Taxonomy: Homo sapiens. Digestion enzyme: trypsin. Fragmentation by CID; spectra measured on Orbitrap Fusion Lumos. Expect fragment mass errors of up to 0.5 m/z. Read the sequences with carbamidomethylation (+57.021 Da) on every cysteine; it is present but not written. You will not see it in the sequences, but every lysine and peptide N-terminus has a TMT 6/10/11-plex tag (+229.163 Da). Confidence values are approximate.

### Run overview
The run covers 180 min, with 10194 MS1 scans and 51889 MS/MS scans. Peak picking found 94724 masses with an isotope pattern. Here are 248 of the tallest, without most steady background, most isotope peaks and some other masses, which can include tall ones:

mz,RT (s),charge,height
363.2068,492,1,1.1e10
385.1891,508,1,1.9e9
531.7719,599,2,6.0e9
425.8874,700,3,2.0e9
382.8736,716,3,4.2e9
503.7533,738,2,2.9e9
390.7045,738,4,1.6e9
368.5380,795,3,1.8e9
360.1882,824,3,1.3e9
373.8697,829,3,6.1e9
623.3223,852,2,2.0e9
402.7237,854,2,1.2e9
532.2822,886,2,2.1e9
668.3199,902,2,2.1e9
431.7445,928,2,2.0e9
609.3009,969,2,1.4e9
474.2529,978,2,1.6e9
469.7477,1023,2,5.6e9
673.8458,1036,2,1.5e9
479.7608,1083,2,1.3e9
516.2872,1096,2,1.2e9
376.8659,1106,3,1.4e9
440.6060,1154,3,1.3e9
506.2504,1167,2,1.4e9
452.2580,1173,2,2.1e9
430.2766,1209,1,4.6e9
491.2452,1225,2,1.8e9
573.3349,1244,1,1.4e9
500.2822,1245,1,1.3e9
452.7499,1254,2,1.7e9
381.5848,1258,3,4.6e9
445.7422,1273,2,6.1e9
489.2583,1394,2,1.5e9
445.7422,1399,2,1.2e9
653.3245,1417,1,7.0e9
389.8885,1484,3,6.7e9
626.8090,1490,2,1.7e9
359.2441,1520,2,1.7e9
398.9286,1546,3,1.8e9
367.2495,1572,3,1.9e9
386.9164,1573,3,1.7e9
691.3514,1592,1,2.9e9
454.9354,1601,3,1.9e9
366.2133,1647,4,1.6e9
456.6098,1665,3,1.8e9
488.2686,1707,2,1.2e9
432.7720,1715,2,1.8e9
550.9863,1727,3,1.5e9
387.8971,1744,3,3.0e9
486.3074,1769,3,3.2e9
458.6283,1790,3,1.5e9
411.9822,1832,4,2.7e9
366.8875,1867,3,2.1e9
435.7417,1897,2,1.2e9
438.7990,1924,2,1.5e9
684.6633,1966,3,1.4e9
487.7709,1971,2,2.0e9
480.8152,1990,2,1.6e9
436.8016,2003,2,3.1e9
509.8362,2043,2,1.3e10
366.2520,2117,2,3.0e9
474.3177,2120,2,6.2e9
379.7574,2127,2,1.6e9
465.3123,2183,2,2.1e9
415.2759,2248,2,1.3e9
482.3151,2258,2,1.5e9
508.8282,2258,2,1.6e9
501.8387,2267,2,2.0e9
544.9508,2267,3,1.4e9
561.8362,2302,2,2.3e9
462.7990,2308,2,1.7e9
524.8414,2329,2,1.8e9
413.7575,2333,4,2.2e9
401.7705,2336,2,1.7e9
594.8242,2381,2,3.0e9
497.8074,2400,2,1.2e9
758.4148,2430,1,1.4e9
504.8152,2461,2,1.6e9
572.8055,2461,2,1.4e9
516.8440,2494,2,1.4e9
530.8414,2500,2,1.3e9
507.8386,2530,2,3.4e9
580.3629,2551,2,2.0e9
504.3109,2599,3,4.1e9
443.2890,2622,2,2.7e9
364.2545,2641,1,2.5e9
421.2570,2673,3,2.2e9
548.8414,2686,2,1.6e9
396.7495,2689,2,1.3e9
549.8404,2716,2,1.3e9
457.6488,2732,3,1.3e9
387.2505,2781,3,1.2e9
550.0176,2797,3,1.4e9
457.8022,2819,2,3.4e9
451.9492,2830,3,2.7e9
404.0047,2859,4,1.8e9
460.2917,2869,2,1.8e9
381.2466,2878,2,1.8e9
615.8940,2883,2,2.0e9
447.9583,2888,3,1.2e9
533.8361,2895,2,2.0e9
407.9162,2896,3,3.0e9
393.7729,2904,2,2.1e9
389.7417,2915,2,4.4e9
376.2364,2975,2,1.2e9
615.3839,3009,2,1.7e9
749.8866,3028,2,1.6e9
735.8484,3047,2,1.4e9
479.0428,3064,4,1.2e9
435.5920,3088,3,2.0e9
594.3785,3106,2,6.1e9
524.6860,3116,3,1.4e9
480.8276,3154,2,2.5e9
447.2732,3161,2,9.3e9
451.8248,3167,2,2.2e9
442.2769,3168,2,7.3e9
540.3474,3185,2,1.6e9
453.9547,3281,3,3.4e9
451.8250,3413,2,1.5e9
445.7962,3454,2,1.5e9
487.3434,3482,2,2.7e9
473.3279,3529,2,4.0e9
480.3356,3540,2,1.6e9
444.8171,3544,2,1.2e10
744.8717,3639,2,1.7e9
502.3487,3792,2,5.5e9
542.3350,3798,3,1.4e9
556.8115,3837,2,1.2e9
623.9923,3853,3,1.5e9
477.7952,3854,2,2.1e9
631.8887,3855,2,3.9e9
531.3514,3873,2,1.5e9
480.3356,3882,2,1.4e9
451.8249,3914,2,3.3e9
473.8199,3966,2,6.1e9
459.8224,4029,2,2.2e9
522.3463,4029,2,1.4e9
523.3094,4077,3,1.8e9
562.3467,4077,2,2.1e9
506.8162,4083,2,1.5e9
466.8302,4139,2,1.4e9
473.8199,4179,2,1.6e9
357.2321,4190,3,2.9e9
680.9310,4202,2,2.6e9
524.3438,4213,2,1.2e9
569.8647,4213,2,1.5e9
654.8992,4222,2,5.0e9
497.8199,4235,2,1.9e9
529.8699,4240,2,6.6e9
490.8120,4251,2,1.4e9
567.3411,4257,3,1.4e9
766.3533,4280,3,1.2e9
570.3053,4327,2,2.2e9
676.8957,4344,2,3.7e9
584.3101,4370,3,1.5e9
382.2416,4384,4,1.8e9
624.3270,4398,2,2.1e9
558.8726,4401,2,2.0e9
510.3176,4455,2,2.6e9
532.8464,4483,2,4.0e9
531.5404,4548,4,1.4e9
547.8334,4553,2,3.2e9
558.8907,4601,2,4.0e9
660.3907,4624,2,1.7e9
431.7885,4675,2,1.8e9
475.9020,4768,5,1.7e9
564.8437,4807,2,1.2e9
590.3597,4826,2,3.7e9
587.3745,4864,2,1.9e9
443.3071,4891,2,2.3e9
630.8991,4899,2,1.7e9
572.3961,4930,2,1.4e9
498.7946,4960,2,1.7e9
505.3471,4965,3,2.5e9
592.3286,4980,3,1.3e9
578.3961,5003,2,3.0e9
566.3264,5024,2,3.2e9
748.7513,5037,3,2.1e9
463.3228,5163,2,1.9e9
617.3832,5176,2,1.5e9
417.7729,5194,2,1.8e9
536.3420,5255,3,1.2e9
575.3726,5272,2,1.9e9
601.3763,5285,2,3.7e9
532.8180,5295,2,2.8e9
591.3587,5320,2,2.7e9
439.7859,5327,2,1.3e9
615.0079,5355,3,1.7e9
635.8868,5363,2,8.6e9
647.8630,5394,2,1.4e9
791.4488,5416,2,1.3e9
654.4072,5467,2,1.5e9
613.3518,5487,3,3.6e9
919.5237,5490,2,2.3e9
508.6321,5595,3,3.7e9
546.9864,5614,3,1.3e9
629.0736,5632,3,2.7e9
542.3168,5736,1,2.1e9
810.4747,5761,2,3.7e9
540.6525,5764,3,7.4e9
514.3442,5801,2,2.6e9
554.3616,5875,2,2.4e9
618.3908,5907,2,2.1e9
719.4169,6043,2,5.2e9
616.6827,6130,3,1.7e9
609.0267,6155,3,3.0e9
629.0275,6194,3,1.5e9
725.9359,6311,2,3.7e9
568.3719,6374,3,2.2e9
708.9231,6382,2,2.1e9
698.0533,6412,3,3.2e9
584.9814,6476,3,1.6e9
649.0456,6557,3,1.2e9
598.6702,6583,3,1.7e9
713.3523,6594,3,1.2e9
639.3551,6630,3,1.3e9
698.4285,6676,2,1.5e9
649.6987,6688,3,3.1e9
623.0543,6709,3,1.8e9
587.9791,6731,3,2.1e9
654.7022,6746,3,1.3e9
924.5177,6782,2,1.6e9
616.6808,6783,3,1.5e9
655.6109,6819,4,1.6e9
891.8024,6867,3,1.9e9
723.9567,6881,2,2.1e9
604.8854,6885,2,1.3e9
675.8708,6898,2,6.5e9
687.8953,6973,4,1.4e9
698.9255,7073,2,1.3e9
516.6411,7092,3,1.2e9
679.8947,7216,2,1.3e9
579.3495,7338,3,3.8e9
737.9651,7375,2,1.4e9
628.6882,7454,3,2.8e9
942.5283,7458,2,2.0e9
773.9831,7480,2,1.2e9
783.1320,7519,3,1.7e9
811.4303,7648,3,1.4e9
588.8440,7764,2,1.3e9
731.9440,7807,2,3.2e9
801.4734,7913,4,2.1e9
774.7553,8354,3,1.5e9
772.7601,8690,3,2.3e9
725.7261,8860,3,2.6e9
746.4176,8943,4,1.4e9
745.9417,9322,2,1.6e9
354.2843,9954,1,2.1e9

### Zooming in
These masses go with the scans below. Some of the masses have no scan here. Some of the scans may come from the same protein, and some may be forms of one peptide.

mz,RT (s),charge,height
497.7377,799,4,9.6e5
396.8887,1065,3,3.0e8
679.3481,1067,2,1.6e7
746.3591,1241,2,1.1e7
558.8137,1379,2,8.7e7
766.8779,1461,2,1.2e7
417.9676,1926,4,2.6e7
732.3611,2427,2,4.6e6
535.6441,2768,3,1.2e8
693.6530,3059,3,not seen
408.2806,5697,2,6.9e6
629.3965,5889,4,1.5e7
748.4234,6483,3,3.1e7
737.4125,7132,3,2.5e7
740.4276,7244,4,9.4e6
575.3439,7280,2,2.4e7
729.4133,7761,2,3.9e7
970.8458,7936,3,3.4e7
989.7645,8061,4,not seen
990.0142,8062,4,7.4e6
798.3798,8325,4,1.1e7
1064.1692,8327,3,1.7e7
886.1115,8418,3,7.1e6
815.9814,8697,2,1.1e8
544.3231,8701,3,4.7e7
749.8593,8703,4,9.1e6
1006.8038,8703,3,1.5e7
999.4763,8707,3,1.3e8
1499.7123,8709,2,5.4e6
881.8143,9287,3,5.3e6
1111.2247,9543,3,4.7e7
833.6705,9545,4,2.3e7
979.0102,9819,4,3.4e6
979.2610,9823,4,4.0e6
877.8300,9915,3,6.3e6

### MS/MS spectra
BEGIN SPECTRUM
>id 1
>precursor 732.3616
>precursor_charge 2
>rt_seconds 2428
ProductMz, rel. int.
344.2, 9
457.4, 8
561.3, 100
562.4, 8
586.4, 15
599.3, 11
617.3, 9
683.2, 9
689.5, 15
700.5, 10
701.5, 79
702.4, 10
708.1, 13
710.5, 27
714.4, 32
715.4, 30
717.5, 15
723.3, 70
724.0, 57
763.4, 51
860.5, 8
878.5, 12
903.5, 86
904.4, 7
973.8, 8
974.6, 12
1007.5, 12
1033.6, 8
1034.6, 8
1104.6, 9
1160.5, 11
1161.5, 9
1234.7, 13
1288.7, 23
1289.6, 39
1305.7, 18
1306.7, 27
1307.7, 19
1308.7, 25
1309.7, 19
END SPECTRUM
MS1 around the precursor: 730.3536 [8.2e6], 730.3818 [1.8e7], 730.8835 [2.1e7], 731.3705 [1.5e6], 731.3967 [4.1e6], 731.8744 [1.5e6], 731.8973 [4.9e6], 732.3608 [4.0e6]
Peaks accounted for:
- 344.2: b1
- 457.4: b2
- 561.3: y5
- 562.4: y5 iso1
- 586.4: b3
- 701.5: b4
- 702.4: b4 iso1
- 723.3: prec-H2O++
- 763.4: y7
- 860.5: y8-H2O
- 878.5: y8
- 903.5: b6
- 904.4: b6 iso1
- 974.6: b7
- 1007.5: y9
- 1033.6: a8
- 1160.5: b9
- 1161.5: b9 iso1
- 1289.6: b10
Suggested sequence: NLEDSDASVER (confidence 0.99)

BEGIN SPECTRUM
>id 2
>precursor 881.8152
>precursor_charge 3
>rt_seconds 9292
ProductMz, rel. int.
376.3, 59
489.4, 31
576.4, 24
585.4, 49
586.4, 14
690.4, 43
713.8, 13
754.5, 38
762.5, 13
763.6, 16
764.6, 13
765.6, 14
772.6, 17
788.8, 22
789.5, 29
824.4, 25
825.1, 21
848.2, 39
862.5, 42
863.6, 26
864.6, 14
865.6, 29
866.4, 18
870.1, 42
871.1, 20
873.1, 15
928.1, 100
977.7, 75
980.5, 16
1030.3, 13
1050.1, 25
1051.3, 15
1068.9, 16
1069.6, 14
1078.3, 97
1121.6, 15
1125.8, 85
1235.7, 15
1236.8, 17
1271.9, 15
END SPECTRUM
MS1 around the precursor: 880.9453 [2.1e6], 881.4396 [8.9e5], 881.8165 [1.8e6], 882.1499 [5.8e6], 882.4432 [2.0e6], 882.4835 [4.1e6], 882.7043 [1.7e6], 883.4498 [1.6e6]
Peaks accounted for:
- 376.3: y1
- 489.4: y2
- 576.4: y3
- 585.4: b3
- 586.4: b3 iso1
- 690.4: y4
- 754.5: b11++
- 772.6: y5-NH3
- 789.5: y5
- 862.5: b13-H2O++
- 928.1: b14++
- 977.7: b15++
- 1030.3: y16++
- 1078.3: b17++
- 1121.6: b7
- 1125.8: b18-H2O++
- 1235.7: y9
Suggested sequence: ELIPEFYGDDVSFLVNSLK (confidence 0.99)

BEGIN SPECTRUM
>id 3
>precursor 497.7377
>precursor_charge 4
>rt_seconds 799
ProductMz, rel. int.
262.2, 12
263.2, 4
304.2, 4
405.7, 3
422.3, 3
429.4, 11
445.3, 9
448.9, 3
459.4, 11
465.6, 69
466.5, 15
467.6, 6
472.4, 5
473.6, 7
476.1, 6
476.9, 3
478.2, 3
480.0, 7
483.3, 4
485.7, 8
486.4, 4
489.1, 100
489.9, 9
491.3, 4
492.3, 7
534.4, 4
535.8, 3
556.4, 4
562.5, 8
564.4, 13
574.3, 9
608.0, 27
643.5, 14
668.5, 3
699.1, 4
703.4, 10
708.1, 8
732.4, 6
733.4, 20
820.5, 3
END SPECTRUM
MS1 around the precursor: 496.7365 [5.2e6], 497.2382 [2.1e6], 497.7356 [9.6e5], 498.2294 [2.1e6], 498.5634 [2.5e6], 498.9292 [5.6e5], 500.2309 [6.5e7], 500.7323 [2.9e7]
Peaks accounted for:
- 304.2: y2
- 429.4: y11+++
- 445.3: b3
- 485.7: b12+++
- 534.4: y4
- 535.8: y8++
- 564.4: y9++
- 574.3: b4
- 608.0: y10++
- 643.5: y11++
- 703.4: b5
- 708.1: y12++
Suggested sequence: SGAEEASGHRQDTEER (confidence 0.99)

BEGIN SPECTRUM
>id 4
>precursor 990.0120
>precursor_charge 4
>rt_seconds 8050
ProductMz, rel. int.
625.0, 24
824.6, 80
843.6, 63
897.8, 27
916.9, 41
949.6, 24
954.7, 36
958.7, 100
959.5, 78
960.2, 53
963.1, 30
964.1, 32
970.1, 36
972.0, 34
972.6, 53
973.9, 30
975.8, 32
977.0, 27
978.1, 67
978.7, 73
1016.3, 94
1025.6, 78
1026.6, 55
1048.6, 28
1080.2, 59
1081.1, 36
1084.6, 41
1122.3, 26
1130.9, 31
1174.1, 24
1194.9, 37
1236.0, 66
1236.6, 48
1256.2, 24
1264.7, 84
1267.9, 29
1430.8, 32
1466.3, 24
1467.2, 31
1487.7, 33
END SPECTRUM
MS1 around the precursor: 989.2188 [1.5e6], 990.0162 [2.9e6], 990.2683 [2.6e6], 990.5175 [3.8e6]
Peaks accounted for:
- 897.8: y22+++
- 916.9: y23+++
- 978.1: y25+++
- 1025.6: y7
- 1080.2: y17++
- 1130.9: y18++
- 1236.0: y20++
- 1267.9: b11
- 1430.8: b12
- 1466.3: y25++
- 1467.2: b26++
- 1487.7: b13
Suggested sequence: LQQGLAAN(+0.98)PSGYGPLTELPDWSYADGRPAPPMK (confidence 0.20); else LQQ(+0.98)GLAANPSGYGPLTELPDWSYADGRPAPPMK (confidence 0.10); else LQ(+0.98)QGLAANPSGYGPLTELPDWSYADGRPAPPMK (confidence 0.10); else LQQGLAANPSGYGPLTELPDWSYADGR(+0.98)PAPPMK (confidence 0.05)

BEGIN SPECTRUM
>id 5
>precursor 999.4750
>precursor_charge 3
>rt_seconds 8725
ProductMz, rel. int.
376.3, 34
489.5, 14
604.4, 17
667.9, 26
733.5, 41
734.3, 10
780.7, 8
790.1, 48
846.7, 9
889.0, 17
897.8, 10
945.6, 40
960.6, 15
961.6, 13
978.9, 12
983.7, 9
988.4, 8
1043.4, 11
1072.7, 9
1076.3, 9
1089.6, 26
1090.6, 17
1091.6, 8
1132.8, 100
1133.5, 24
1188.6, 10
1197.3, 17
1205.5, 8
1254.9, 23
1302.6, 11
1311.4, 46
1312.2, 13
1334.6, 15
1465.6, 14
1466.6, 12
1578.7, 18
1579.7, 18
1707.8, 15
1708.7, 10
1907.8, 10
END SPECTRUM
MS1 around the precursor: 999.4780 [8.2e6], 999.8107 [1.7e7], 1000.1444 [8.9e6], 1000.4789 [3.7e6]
Peaks accounted for:
- 376.3: y1
- 489.5: y2
- 604.4: y3
- 667.9: b10++
- 733.5: y4
- 734.3: y4 iso1
- 780.7: b12-H2O++
- 790.1: b12++
- 846.7: y5
- 889.0: b14-H2O++
- 897.8: b14++
- 945.6: b15-H2O++
- 960.6: y6
- 1072.7: y7-NH3
- 1076.3: b17++
- 1089.6: y7
- 1090.6: y7 iso1
- 1132.8: b18++
- 1197.3: b19++
- 1205.5: b9
- 1254.9: b20++
- 1311.4: b21++
- 1334.6: b10
- 1465.6: b11
- 1466.6: b11 iso1
- 1578.7: b12
- 1579.7: b12 iso1
- 1707.8: b13
- 1708.7: b13 iso1
- 1907.8: b15
Suggested sequence: ATEDGEEDEEMIESIENLEDLK (confidence 0.99)

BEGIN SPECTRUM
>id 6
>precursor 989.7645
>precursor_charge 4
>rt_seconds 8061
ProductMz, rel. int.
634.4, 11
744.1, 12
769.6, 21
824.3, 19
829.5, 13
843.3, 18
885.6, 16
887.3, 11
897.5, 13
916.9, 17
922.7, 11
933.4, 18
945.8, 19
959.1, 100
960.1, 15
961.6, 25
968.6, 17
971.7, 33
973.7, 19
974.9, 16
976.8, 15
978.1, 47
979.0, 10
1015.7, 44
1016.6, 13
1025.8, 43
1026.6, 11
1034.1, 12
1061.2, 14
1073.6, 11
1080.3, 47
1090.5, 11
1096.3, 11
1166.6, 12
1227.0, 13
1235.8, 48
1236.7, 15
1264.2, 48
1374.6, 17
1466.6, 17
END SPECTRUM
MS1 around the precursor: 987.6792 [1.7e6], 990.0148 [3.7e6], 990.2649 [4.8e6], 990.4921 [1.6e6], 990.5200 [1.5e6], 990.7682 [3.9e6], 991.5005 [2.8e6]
Peaks accounted for:
- 769.6: b5
- 824.3: y20+++
- 843.3: y21+++
- 916.9: y23+++
- 945.8: y24+++
- 959.1: y15++
- 978.1: y25+++
- 1015.7: y16++
- 1025.8: y7
- 1026.6: y7 iso1
- 1080.3: y17++
- 1235.8: y20++
- 1264.2: y21++
- 1374.6: y23++
- 1466.6: y25++ or b26++
Suggested sequence: LQQGLAANPSGYGPLTELPDWSYADGRPAPPMK (confidence 0.90)

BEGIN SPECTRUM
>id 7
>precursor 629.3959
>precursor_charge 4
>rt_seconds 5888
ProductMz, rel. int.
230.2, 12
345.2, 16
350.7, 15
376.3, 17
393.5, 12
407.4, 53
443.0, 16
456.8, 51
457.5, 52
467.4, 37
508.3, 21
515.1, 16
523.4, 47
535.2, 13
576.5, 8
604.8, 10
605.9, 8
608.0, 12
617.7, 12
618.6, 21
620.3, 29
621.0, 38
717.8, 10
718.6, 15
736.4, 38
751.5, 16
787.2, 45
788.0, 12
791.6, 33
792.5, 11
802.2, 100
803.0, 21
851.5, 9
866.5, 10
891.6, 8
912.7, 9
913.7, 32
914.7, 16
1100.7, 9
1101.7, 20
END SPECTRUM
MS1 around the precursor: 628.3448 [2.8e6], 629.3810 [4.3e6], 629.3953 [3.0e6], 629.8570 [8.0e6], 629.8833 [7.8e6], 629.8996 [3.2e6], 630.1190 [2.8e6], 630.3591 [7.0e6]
Peaks accounted for:
- 350.7: b2++
- 376.3: y1
- 407.4: b3++
- 456.8: b4++
- 467.4: y4++
- 535.2: y11+++
- 576.5: b7++
- 617.7: y7++
- 717.8: y9++
- 791.6: b11++
- 802.2: y11++
- 851.5: y12++
- 891.6: b13++
- 912.7: b4
Suggested sequence: KLLVPAAEGEDSLKK (confidence 0.99)

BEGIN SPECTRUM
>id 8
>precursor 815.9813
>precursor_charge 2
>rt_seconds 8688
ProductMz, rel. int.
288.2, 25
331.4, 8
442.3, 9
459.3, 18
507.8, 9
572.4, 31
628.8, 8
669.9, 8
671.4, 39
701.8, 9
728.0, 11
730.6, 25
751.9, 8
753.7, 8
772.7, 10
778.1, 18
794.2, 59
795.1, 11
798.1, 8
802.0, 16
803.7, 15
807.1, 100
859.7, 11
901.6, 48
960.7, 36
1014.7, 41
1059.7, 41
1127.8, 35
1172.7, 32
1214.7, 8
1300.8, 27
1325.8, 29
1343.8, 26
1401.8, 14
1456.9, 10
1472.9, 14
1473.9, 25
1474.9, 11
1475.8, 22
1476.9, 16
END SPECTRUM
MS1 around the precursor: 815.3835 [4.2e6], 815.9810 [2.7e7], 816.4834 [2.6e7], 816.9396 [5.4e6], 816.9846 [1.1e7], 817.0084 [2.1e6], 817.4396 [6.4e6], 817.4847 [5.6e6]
Peaks accounted for:
- 288.2: y2
- 331.4: b1
- 442.3: b2-NH3
- 459.3: b2
- 572.4: b3
- 671.4: b4
- 730.6: y6
- 772.7: b5
- 807.1: prec-H2O++
- 859.7: y7
- 901.6: b6
- 960.7: y8
- 1014.7: b7
- 1059.7: y9
- 1127.8: b8
- 1172.7: y10
- 1214.7: b9
- 1300.8: y11
- 1325.8: b10-H2O
- 1343.8: b10
- 1456.9: b11
Suggested sequence: TQIVTEIISEIR (confidence 0.99)

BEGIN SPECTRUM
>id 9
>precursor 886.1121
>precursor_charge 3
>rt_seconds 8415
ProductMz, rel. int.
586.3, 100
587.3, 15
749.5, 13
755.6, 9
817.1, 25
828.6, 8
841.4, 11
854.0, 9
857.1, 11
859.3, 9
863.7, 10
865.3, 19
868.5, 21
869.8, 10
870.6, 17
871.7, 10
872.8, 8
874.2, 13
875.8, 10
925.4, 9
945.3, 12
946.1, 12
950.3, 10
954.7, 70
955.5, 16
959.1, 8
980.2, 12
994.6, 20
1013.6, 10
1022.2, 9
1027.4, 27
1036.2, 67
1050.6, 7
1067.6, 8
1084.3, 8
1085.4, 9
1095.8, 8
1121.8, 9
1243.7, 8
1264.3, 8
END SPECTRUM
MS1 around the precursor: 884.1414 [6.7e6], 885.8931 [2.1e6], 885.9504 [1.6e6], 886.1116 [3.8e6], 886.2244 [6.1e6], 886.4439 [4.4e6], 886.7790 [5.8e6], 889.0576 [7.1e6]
Peaks accounted for:
- 586.3: y5
- 587.3: y5 iso1
- 749.5: y6 or y13-NH3++
- 755.6: b5
- 817.1: b14++
- 868.5: b6
- 925.4: b7
- 954.7: b16++
- 1036.2: b17++
- 1067.6: b8-H2O
- 1085.4: b8
- 1243.7: b10
Suggested sequence: VALLELGCGTGANFQFYPPGCR (confidence 0.90)

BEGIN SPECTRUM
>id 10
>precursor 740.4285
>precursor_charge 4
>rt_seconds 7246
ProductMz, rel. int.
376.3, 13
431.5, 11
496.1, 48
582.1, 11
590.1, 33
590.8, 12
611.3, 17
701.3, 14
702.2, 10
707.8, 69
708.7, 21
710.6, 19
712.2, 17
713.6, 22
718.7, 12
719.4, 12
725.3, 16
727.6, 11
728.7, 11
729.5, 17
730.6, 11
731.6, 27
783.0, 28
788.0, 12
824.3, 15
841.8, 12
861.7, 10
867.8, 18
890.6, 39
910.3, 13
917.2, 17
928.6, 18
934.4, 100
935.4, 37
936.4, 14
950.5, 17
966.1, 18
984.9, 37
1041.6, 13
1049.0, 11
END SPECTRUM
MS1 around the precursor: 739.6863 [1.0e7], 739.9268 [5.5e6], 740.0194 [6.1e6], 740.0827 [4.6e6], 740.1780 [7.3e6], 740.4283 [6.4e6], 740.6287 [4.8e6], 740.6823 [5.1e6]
Peaks accounted for: nothing assigned
Suggested sequence: none found

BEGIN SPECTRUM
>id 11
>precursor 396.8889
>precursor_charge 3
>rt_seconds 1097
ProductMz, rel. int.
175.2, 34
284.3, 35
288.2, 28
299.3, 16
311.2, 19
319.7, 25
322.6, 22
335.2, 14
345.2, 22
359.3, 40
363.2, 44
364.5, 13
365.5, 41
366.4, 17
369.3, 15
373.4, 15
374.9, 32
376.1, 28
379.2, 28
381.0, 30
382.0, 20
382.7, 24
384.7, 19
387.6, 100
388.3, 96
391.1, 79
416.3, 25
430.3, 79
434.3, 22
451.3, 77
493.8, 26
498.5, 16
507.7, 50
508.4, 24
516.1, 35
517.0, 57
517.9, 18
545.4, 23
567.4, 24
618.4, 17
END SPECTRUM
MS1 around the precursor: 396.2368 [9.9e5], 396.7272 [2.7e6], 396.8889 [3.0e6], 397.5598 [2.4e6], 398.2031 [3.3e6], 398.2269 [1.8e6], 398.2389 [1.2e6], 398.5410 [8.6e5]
Peaks accounted for:
- 175.2: y1
- 288.2: y2
- 359.3: b1
- 387.6: b4++
- 391.1: prec-H2O+++
- 416.3: y3
- 451.3: b5++
- 507.7: b6++
- 545.4: y4
Suggested sequence: EEREQIR (confidence 0.60); else REEEQLR (confidence 0.05)

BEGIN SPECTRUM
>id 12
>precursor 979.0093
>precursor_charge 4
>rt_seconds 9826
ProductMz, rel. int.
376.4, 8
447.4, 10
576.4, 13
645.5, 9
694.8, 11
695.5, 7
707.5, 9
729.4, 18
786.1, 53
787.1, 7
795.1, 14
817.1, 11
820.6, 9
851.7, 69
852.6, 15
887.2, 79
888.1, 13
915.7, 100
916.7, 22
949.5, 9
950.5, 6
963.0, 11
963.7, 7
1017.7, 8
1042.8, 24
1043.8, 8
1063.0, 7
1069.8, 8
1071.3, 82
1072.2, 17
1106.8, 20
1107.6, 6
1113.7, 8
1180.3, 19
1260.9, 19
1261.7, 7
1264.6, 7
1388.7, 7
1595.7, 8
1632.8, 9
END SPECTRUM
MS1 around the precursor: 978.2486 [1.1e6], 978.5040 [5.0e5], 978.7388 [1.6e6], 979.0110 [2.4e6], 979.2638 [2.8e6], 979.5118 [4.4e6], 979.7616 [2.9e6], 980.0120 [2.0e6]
Peaks accounted for:
- 376.4: y1
- 447.4: y2
- 576.4: y3
- 645.5: b10++
- 707.5: y4
- 795.1: b13++
- 817.1: y13++
- 820.6: y5
- 851.7: b14++
- 887.2: b15++
- 915.7: b16++
- 949.5: y6
- 950.5: y6 iso1
- 963.0: b17-H2O++
- 1042.8: y17++
- 1071.3: y18++
- 1106.8: y19++
- 1632.8: y13
Suggested sequence: DLDQASMEAVVSLLAGLPLQPEEGDGVELMEAK (confidence 0.90)

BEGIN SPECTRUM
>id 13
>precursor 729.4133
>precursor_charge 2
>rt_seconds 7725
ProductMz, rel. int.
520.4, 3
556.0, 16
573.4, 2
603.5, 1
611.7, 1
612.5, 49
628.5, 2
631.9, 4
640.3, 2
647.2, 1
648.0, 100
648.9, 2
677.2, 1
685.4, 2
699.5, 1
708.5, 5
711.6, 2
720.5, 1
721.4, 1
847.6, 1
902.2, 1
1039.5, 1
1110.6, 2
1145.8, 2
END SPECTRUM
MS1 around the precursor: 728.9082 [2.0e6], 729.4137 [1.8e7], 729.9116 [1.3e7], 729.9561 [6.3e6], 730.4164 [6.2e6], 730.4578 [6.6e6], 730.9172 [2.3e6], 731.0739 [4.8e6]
Peaks accounted for: nothing assigned
Suggested sequence: unknown

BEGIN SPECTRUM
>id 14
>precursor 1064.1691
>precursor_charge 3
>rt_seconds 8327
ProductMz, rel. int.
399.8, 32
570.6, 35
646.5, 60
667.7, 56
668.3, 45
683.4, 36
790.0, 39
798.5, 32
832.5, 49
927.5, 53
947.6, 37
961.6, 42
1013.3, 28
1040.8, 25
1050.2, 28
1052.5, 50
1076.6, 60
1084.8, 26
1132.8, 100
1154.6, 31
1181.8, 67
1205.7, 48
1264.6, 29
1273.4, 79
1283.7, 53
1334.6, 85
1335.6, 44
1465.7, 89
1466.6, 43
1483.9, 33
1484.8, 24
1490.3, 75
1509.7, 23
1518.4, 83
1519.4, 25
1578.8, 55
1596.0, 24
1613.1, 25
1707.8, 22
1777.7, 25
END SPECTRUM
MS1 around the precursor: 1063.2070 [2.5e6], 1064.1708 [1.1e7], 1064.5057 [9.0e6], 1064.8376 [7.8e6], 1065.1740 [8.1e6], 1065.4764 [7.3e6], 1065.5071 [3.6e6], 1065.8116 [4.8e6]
Compared with scan 5, this peptide measures about 194.08 Da heavier. Shared peaks include scan 5's b9, b10, b11, b12, b12++, b13 and b18++. Shifted by that mass: that scan's y1 to 570.6 (y3 here), y2 to 683.4 (y4 here), y3 to 798.5 (y5 here), y4 to 927.5 (y6 here), y5 to 1040.8 (y7 here).
Peaks accounted for:
- 399.8: y5++
- 570.6: y3
- 646.5: b4
- 683.4: y4
- 790.0: b12++
- 798.5: y5
- 832.5: b6
- 927.5: y6
- 961.6: b7
- 1040.8: y7
- 1076.6: b8
- 1132.8: b18++
- 1154.6: y8
- 1205.7: b9
- 1273.4: y20++
- 1283.7: y9
- 1334.6: b10
- 1335.6: b10 iso1
- 1465.7: b11
- 1466.6: b11 iso1
- 1483.9: y11
- 1484.8: y11 iso1
- 1509.7: b23-H2O++ or b23-NH3++
- 1518.4: b23++
- 1578.8: b12
- 1613.1: y12
- 1707.8: b13
Suggested sequence: ATEDGEEDEEMIESIENLEDLKGH (confidence 0.99)

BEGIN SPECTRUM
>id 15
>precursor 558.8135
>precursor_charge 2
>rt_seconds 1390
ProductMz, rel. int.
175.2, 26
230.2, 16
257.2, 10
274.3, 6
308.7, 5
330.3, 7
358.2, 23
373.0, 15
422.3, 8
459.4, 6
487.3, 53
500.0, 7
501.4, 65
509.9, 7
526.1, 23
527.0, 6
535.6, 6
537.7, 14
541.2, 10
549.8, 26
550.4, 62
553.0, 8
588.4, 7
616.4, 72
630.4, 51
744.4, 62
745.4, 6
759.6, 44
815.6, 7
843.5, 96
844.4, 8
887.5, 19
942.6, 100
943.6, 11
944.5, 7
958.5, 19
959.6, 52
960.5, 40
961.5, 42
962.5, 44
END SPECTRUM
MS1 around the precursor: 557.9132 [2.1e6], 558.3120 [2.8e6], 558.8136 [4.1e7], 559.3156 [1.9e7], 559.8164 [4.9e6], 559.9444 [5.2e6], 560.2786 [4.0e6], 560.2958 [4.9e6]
Peaks accounted for:
- 175.2: y1
- 257.2: y2-NH3
- 274.3: y2
- 330.3: a1
- 358.2: b1
- 459.4: a2
- 487.3: b2
- 501.4: y4
- 549.8: prec-H2O++
- 588.4: a3
- 616.4: b3
- 630.4: y5
- 744.4: b4
- 745.4: b4 iso1
- 759.6: y6
- 843.5: b5
- 844.4: b5 iso1
- 942.6: b6
- 943.6: b6 iso1
Suggested sequence: QEEQVVR (confidence 0.99)

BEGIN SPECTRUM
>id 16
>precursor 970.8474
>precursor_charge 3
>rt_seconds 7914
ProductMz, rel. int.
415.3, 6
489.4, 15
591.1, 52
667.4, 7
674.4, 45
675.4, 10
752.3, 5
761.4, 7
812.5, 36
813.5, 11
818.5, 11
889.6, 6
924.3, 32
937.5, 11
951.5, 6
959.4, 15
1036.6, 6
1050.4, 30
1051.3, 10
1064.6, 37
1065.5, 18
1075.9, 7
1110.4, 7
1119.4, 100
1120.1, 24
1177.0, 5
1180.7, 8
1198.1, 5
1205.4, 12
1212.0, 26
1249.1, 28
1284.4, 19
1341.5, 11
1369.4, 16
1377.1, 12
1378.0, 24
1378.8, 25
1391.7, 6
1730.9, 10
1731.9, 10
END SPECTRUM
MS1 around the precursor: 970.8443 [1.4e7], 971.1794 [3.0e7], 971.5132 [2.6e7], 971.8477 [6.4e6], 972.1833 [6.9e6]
Peaks accounted for:
- 415.3: b2
- 489.4: y5
- 591.1: y11++
- 674.4: b5
- 675.4: b5 iso1
- 761.4: b6
- 812.5: y8
- 813.5: y8 iso1
- 818.5: b7 or y15++
- 924.3: y17++
- 937.5: a8
- 951.5: y9-NH3
- 1036.6: a9
- 1050.4: b18++
- 1064.6: b9
- 1065.5: b9 iso1
- 1075.9: y20++
- 1119.4: y21++
- 1177.0: y22++
- 1180.7: y11
- 1205.4: y23++
- 1212.0: b21++
- 1249.1: y24++
- 1284.4: y25++
- 1391.7: y13-NH3
- 1730.9: b15
- 1731.9: b15 iso1
Suggested sequence: NASGDSGFVPNNILDIVRPPESGLGR (confidence 0.90)

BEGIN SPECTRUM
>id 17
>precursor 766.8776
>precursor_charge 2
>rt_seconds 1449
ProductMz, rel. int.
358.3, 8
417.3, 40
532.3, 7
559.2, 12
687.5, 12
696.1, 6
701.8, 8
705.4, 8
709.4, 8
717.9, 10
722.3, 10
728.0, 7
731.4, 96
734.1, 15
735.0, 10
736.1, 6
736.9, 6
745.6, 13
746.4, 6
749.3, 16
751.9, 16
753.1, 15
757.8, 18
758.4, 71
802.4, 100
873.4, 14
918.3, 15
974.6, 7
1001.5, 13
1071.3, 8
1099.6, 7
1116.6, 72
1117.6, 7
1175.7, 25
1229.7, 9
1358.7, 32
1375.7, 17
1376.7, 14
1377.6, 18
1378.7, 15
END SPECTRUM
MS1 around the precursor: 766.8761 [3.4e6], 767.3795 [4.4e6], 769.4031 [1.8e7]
Peaks accounted for:
- 358.3: b1
- 417.3: y3 or a2
- 532.3: y4
- 687.5: b4
- 731.4: y6
- 757.8: prec-H2O++
- 802.4: b5
- 873.4: b6
- 974.6: y8
- 1001.5: b7
- 1099.6: b8-NH3
- 1116.6: b8
- 1117.6: b8 iso1
- 1175.7: y10
- 1229.7: b9
- 1358.7: b10
Suggested sequence: QSNQDAQDIER (confidence 0.99)

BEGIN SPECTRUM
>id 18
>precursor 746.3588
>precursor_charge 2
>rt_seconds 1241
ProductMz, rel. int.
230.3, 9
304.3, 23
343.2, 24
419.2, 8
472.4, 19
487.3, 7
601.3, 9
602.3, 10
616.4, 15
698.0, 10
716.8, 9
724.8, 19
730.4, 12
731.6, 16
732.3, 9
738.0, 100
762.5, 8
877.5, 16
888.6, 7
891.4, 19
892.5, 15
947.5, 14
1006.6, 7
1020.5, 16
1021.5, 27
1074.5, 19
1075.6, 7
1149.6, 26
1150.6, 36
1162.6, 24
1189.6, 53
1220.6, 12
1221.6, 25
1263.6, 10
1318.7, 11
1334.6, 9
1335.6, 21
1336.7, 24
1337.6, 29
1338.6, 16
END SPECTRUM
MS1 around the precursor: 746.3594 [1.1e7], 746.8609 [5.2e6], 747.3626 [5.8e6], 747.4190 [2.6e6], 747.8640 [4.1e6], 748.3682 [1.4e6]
Peaks accounted for:
- 343.2: y3
- 472.4: y4
- 601.3: y5
- 616.4: b4-NH3
- 730.4: y6
- 762.5: b5
- 891.4: b6
- 1020.5: b7
- 1074.5: y9
- 1075.6: y9 iso1
- 1149.6: b8
- 1220.6: b9
Suggested sequence: TSQSEEEEAPR (confidence 0.99)

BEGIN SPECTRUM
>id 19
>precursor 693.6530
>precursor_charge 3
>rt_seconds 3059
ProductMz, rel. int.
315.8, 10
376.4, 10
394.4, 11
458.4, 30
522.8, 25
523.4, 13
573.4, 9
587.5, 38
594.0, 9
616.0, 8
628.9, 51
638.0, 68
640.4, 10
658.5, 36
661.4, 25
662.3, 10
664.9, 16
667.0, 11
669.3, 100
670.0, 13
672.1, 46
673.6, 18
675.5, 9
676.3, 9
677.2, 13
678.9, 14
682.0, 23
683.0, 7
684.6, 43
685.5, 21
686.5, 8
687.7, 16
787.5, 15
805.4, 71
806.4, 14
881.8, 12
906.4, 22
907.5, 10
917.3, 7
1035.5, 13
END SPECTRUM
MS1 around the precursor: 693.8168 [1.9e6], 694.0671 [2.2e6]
Peaks accounted for:
- 394.4: b4++ or y7-H2O++
- 458.4: b5++
- 522.8: b6++
- 587.5: b7++
- 628.9: b8-H2O++
- 638.0: b8++
- 640.4: b3-H2O
- 658.5: b3
- 687.7: prec-H2O+++
- 787.5: b4
- 805.4: y7
- 806.4: y7 iso1
- 906.4: y8
- 907.5: y8 iso1
- 917.3: b13++
- 1035.5: y9
Suggested sequence: QYHEQEETPEMMAAR (confidence 0.99)

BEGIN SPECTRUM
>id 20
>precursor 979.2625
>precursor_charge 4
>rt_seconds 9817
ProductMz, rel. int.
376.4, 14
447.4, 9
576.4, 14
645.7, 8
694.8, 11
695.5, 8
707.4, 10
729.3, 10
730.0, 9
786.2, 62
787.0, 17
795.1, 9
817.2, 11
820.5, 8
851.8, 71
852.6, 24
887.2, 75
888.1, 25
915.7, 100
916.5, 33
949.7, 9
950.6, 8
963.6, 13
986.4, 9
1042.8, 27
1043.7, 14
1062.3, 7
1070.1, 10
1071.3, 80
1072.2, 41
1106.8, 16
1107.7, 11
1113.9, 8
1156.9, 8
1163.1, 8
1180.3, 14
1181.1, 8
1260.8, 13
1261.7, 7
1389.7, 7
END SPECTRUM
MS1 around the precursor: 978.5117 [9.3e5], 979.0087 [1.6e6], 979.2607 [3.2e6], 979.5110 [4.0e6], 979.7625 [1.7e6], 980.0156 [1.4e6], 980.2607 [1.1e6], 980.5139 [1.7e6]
Peaks accounted for:
- 376.4: y1
- 447.4: y2
- 576.4: y3
- 645.7: b10++
- 707.4: y4
- 795.1: b13++
- 817.2: y13++
- 820.5: y5
- 851.8: b14++
- 887.2: b15++
- 915.7: b16++
- 949.7: y6
- 986.4: y16++
- 1042.8: y17++
- 1062.3: y18-H2O++
- 1071.3: y18++
- 1106.8: y19++
- 1163.1: y20++
- 1389.7: y11-NH3
Suggested sequence: DLDQASMEAVVSLLAGLPLQPEEGDGVELMEAK picked at isotope +1 (confidence 0.90)

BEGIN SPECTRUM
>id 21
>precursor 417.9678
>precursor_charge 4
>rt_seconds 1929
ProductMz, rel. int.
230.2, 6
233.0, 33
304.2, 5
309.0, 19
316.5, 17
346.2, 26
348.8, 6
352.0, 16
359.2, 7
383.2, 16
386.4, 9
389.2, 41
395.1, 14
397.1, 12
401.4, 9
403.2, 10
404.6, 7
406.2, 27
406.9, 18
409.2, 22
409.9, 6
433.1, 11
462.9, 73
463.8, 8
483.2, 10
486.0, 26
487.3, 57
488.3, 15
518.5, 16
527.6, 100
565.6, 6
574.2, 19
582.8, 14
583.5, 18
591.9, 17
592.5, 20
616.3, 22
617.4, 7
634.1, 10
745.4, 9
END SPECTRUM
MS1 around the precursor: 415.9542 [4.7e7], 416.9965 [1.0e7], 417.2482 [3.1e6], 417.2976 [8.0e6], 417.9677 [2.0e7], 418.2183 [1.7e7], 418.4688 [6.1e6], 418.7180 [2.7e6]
Peaks accounted for:
- 304.2: y2
- 309.0: y7+++ or b4++
- 348.8: y5++
- 352.0: y8+++
- 359.2: b1
- 395.1: y9+++
- 403.2: y3
- 406.2: y6++
- 462.9: y7++
- 487.3: b3 or b7++
- 527.6: y8++
- 565.6: b8++
- 591.9: y9++
- 616.3: b4
- 617.4: b4 iso1
- 634.1: b9++
- 745.4: b5
Suggested sequence: EGAEEIDRHVER (confidence 0.99)

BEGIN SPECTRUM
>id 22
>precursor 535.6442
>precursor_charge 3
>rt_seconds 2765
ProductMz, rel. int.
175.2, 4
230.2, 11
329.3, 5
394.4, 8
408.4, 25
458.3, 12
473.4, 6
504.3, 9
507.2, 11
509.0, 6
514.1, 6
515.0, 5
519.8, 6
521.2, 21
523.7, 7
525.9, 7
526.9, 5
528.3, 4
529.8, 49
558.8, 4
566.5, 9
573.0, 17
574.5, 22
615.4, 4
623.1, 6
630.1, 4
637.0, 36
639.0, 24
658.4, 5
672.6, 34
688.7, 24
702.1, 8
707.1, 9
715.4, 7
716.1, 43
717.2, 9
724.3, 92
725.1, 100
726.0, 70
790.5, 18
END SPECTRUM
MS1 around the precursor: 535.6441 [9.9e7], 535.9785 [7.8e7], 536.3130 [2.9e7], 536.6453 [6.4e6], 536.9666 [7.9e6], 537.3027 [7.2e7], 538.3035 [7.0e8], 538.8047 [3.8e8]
Peaks accounted for:
- 175.2: y1
- 329.3: b1
- 408.4: b3++
- 458.3: b2
- 507.2: b5++
- 529.8: prec-H2O+++
- 573.0: b6++
- 574.5: y8++
- 637.0: b7++
- 639.0: y9++
- 672.6: b8++
- 707.1: b9-H2O++
- 716.1: b9++
- 790.5: y7
Suggested sequence: VEKPTMQASR (confidence 0.99)

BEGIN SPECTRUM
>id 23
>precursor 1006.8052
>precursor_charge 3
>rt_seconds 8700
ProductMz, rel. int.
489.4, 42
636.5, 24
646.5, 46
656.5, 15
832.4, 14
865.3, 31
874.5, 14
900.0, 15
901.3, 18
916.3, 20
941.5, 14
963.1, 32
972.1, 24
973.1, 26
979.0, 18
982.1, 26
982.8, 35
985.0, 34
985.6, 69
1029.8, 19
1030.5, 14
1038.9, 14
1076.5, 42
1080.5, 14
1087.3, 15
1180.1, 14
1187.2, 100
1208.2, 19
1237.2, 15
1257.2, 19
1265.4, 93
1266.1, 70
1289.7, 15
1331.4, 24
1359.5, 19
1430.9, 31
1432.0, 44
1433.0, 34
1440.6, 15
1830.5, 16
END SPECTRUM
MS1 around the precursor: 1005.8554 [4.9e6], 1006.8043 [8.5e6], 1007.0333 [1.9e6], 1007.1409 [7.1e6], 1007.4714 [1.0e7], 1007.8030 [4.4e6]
Peaks accounted for:
- 489.4: y2
- 646.5: b4
- 656.5: y9++
- 832.4: b6
- 963.1: y14-H2O++
- 972.1: y14++
- 1029.8: y15++ or b16++
- 1076.5: b8
- 1087.3: b17++
- 1187.2: y18++
- 1208.2: b19++
- 1265.4: b20++
- 1359.5: y21++
- 1440.6: y10
Suggested sequence: ATEDGEEDEEMIESIENLEDLK with a sodium ion in place of a proton (+21.982 Da) (unlocalised) (confidence 0.40)

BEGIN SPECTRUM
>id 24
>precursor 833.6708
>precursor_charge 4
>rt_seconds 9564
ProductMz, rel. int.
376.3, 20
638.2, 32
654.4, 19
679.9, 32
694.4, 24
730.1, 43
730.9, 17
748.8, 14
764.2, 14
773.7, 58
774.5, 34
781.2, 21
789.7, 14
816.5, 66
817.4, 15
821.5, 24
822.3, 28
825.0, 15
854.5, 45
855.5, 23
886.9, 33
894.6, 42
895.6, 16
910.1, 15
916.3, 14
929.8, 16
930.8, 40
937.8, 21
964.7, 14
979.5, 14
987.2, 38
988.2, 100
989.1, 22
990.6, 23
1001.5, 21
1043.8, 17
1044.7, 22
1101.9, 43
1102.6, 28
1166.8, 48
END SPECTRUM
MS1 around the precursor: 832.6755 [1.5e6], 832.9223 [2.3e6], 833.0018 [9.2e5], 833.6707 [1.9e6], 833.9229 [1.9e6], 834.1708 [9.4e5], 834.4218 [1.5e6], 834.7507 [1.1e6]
Peaks accounted for:
- 638.2: y11++
- 654.4: b4
- 694.4: y12++
- 730.1: y13++
- 773.7: y14++
- 854.5: b6
- 855.5: b6 iso1
- 886.9: y16++
- 937.8: b15++
- 1001.5: b7
- 1101.9: y20++
Suggested sequence: GFGYAEFEDLDSLLSALSLNEESLGNRR (confidence 0.90)

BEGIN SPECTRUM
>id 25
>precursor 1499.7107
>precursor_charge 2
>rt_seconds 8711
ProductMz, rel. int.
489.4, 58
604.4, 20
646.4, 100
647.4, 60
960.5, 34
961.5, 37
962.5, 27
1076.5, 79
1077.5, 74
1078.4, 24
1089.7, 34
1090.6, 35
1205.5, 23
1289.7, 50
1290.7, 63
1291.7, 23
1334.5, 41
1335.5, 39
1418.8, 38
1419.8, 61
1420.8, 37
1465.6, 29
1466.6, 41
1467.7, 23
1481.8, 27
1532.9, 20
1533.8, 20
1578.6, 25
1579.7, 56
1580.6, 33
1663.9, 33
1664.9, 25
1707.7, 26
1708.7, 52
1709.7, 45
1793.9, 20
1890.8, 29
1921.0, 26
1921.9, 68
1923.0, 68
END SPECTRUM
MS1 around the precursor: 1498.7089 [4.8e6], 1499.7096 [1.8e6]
Peaks accounted for:
- 489.4: y2
- 604.4: y3
- 646.4: b4
- 960.5: y6
- 961.5: b7
- 962.5: b7 iso1
- 1076.5: b8
- 1089.7: y7
- 1205.5: b9
- 1289.7: y9
- 1334.5: b10
- 1335.5: b10 iso1
- 1418.8: y10
- 1465.6: b11
- 1578.6: b12
- 1707.7: b13
- 1890.8: b15-NH3
- 1921.0: y14
Suggested sequence: ATEDGEEDEEMIESIENLEDLK picked at isotope +2 (confidence 0.55); else ATEDGEEDEEMIESIEN(+0.98)LEDLK picked at isotope +1 (confidence 0.45)

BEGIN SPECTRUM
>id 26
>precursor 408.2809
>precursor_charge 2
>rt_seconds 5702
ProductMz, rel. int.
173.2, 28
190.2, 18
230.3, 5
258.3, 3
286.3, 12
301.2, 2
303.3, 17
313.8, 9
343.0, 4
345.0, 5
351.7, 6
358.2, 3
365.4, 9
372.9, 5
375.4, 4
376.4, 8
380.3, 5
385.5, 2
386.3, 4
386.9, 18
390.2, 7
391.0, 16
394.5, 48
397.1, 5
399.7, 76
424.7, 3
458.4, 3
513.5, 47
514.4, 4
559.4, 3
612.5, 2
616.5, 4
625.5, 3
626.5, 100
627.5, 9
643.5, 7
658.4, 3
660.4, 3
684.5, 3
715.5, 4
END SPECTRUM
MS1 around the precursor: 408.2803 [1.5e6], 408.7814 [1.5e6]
Peaks accounted for: nothing assigned
Suggested sequence: unassigned

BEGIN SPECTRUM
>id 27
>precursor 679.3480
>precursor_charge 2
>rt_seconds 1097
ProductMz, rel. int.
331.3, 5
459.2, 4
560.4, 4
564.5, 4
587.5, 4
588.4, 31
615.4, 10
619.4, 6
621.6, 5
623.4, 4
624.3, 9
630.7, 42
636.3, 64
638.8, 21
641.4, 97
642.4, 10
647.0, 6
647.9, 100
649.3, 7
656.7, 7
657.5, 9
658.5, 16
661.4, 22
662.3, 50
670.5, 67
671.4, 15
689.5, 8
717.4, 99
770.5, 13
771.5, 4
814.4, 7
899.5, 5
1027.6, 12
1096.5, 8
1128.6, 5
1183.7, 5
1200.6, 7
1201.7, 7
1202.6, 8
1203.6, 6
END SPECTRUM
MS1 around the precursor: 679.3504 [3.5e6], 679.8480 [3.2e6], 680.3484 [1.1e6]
Peaks accounted for:
- 331.3: b1
- 459.2: b2
- 560.4: a3
- 588.4: b3
- 623.4: y6-H2O
- 624.3: y6-NH3
- 641.4: y6
- 642.4: y6 iso1
- 670.5: prec-H2O++
- 689.5: a4
- 717.4: b4
- 770.5: y7
- 771.5: y7 iso1
- 814.4: b5
- 899.5: y8
- 1027.6: y9
- 1096.5: b8
- 1183.7: b9
Suggested sequence: TQEEPPGQSR (confidence 0.99)

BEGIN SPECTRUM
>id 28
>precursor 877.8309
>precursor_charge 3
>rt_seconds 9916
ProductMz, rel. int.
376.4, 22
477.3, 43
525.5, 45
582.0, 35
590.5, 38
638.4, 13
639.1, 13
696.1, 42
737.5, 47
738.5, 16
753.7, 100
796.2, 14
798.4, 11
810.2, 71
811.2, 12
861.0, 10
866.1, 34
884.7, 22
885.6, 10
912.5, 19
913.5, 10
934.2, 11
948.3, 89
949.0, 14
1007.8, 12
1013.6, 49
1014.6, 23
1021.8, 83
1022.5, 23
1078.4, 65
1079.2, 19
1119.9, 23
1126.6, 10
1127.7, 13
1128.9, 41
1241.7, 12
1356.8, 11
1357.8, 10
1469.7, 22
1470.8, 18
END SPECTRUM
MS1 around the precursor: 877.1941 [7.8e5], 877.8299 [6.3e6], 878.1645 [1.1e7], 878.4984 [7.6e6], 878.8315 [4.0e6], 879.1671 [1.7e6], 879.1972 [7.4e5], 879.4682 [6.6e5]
Peaks accounted for:
- 376.4: y1
- 477.3: y2
- 525.5: b7++
- 582.0: b8++
- 590.5: y3
- 638.4: b9++
- 696.1: b10++
- 737.5: y4
- 738.5: y4 iso1
- 753.7: b11++
- 798.4: b5
- 810.2: b12++
- 861.0: y12++
- 884.7: y5
- 885.6: y5 iso1
- 912.5: b6
- 913.5: b6 iso1
- 948.3: b14++
- 1013.6: y6
- 1014.6: y6 iso1
- 1021.8: b15++
- 1078.4: b16++
- 1119.9: b17-H2O++
- 1126.6: y7
- 1128.9: b17++
- 1241.7: y8
- 1356.8: y9
- 1357.8: y9 iso1
- 1469.7: y10
- 1470.8: y10 iso1
Suggested sequence: DVQILNHILDDIEFFITK (confidence 0.99)

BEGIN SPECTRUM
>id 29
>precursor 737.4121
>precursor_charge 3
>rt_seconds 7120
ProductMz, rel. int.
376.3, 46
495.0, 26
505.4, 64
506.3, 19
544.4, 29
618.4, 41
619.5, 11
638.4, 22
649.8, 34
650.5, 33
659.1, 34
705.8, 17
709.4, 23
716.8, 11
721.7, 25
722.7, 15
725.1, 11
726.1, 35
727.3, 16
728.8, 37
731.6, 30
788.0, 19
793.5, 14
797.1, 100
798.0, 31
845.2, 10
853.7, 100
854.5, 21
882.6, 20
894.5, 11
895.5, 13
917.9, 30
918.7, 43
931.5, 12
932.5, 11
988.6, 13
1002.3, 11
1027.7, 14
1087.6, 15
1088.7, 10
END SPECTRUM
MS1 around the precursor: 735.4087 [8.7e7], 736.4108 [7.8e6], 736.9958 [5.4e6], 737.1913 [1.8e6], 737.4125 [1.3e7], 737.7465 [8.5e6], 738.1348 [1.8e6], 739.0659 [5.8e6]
Peaks accounted for:
- 376.3: y1
- 495.0: b8++
- 505.4: y2
- 506.3: y2 iso1
- 544.4: b9++
- 618.4: y3
- 619.5: y3 iso1
- 638.4: y9-H2O++
- 649.8: b11-H2O++
- 659.1: b11++
- 788.0: b13-H2O++
- 797.1: b13++
- 853.7: b14++
- 882.6: y14-H2O++
- 894.5: y5
- 988.6: b8
- 1087.6: b9
- 1088.7: b9 iso1
Suggested sequence: AQQMTGAAVQTYLLEK (confidence 0.99)

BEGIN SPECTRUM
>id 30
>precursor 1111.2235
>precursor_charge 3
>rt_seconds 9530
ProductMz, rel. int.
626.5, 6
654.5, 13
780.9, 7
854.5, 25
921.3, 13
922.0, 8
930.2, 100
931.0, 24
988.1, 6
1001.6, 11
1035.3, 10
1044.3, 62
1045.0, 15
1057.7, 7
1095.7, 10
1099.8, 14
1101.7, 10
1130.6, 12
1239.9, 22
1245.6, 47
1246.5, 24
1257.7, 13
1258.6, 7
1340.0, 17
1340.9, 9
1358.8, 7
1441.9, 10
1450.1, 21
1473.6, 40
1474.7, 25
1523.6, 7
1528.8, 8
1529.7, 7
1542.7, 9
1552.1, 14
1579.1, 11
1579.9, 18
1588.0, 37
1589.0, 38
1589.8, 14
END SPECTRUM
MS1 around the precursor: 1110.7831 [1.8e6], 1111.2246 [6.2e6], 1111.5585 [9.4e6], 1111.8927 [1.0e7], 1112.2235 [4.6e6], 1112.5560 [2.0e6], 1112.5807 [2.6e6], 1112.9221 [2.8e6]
The same neutral mass as scan 24, in a different charge state. Shared peaks include scan 24's b4, b6, b7 and y20++.
Peaks accounted for:
- 626.5: a4
- 654.5: b4
- 780.9: b12++
- 854.5: b6
- 921.3: y17-H2O++
- 930.2: y17++
- 1001.6: b7
- 1035.3: y19-H2O++
- 1044.3: y19++
- 1057.7: y9-NH3
- 1101.7: y20++
- 1130.6: b8
- 1239.9: y22++
- 1245.6: b9
- 1246.5: b9 iso1
- 1257.7: y11-NH3
- 1258.6: y11-NH3 iso1
- 1340.0: y24++
- 1358.8: b10
- 1450.1: y26++
- 1473.6: b11
- 1474.7: b11 iso1
- 1523.6: y27++
- 1528.8: y14-NH3
- 1529.7: y14-NH3 iso1
- 1542.7: b12-H2O
- 1579.1: b27++
Suggested sequence: GFGYAEFEDLDSLLSALSLNEESLGNRR (confidence 0.90)

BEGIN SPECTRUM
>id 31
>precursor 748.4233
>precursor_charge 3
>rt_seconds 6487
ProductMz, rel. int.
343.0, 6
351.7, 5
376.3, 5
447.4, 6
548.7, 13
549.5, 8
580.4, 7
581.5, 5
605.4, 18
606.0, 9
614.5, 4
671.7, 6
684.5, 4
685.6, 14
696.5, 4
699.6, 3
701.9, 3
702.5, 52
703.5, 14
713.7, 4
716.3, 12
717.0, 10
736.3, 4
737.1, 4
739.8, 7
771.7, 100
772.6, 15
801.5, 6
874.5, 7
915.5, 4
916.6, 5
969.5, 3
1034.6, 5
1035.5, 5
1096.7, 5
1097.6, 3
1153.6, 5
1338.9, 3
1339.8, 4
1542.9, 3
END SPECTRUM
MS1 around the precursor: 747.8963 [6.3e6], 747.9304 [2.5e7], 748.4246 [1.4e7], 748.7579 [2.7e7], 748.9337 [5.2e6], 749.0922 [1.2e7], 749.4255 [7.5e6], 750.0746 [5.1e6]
Peaks accounted for:
- 351.7: y5++
- 376.3: y1
- 447.4: y2
- 548.7: b8++
- 605.4: y4
- 684.5: y5-H2O
- 685.6: b10++
- 702.5: y5
- 703.5: y5 iso1
- 771.7: b12++
- 874.5: y7
- 1034.6: y8
- 1096.7: b8
- 1097.6: b8 iso1
Suggested sequence: VRGDINVLLCGDPGTAK (confidence 0.99)

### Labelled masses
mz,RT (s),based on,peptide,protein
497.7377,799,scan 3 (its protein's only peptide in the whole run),SGAEEASGHRQDTEER,NOM1 (rests on one peptide)
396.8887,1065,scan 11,EEREQIR (uncertain),-
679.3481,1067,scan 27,TQEEPPGQSR,MYO19
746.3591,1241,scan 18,TSQSEEEEAPR,MICAL3
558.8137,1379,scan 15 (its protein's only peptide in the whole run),QEEQVVR,TBL3 (rests on one peptide)
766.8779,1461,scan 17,QSNQDAQDIER,PTPN13
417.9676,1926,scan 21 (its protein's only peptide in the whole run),EGAEEIDRHVER,PRPF38B (rests on one peptide)
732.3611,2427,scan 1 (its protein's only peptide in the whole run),NLEDSDASVER,ARAP2 (rests on one peptide)
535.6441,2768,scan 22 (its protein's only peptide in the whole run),VEKPTMQASR,RAB31 (rests on one peptide)
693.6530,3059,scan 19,QYHEQEETPEMMAAR,EPS8
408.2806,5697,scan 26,unlabelled,-
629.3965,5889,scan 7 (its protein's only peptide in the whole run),KLLVPAAEGEDSLKK,QKI (rests on one peptide)
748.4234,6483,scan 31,VRGDINVLLCGDPGTAK,MCM2
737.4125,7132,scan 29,AQQMTGAAVQTYLLEK,MYO19
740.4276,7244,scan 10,unlabelled,-
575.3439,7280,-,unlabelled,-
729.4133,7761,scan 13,unlabelled,-
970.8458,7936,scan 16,NASGDSGFVPNNILDIVRPPESGLGR,EPS8
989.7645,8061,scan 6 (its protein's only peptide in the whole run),LQQGLAANPSGYGPLTELPDWSYADGRPAPPMK,MRPL52 (rests on one peptide)
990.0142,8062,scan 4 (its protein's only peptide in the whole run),LQQGLAAN(+0.98)PSGYGPLTELPDWSYADGRPAPPMK (only a guess),"MRPL52, if the peptide is right (rests on one peptide)"
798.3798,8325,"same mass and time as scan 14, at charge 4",ATEDGEEDEEMIESIENLEDLKGH,MCM2
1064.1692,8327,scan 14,ATEDGEEDEEMIESIENLEDLKGH,MCM2
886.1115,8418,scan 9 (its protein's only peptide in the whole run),VALLELGCGTGANFQFYPPGCR,TMT1B (rests on one peptide)
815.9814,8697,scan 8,TQIVTEIISEIR,NCAPG
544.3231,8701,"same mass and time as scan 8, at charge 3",TQIVTEIISEIR,NCAPG
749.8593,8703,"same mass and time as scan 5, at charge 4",ATEDGEEDEEMIESIENLEDLK,MCM2
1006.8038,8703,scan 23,"ATEDGEEDEEMIESIENLEDLK, carrying a sodium ion in place of a proton (+21.982 Da) at an undetermined site (only a guess)","MCM2, if the peptide is right"
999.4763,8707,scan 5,ATEDGEEDEEMIESIENLEDLK,MCM2
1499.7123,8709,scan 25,ATEDGEEDEEMIESIENLEDLK picked at isotope +2 (uncertain),MCM2
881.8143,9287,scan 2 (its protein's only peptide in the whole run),ELIPEFYGDDVSFLVNSLK,NSMAF (rests on one peptide)
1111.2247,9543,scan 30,GFGYAEFEDLDSLLSALSLNEESLGNRR,EIF4B
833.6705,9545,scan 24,GFGYAEFEDLDSLLSALSLNEESLGNRR,EIF4B
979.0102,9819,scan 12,DLDQASMEAVVSLLAGLPLQPEEGDGVELMEAK,NF1
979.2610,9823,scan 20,DLDQASMEAVVSLLAGLPLQPEEGDGVELMEAK picked at isotope +1,NF1
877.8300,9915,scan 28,DVQILNHILDDIEFFITK,EPS8

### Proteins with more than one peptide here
- Scans 5, 14, 25 and 31: 3 peptides of DNA replication licensing factor MCM2 (MCM2, P49736). These scans cover residues 157-180 and 513-529 of its 904 residues. Scan 23 may belong here too.
- Scans 16, 19 and 28: 3 peptides of Epidermal growth factor receptor kinase substrate 8 (EPS8, Q12929). These scans cover residues 251-265, 269-286 and 572-597 of its 822 residues.
- Scans 27 and 29: 2 peptides of Unconventional myosin-XIX (MYO19, Q96H55). These scans cover residues 207-222 and 579-588 of its 970 residues.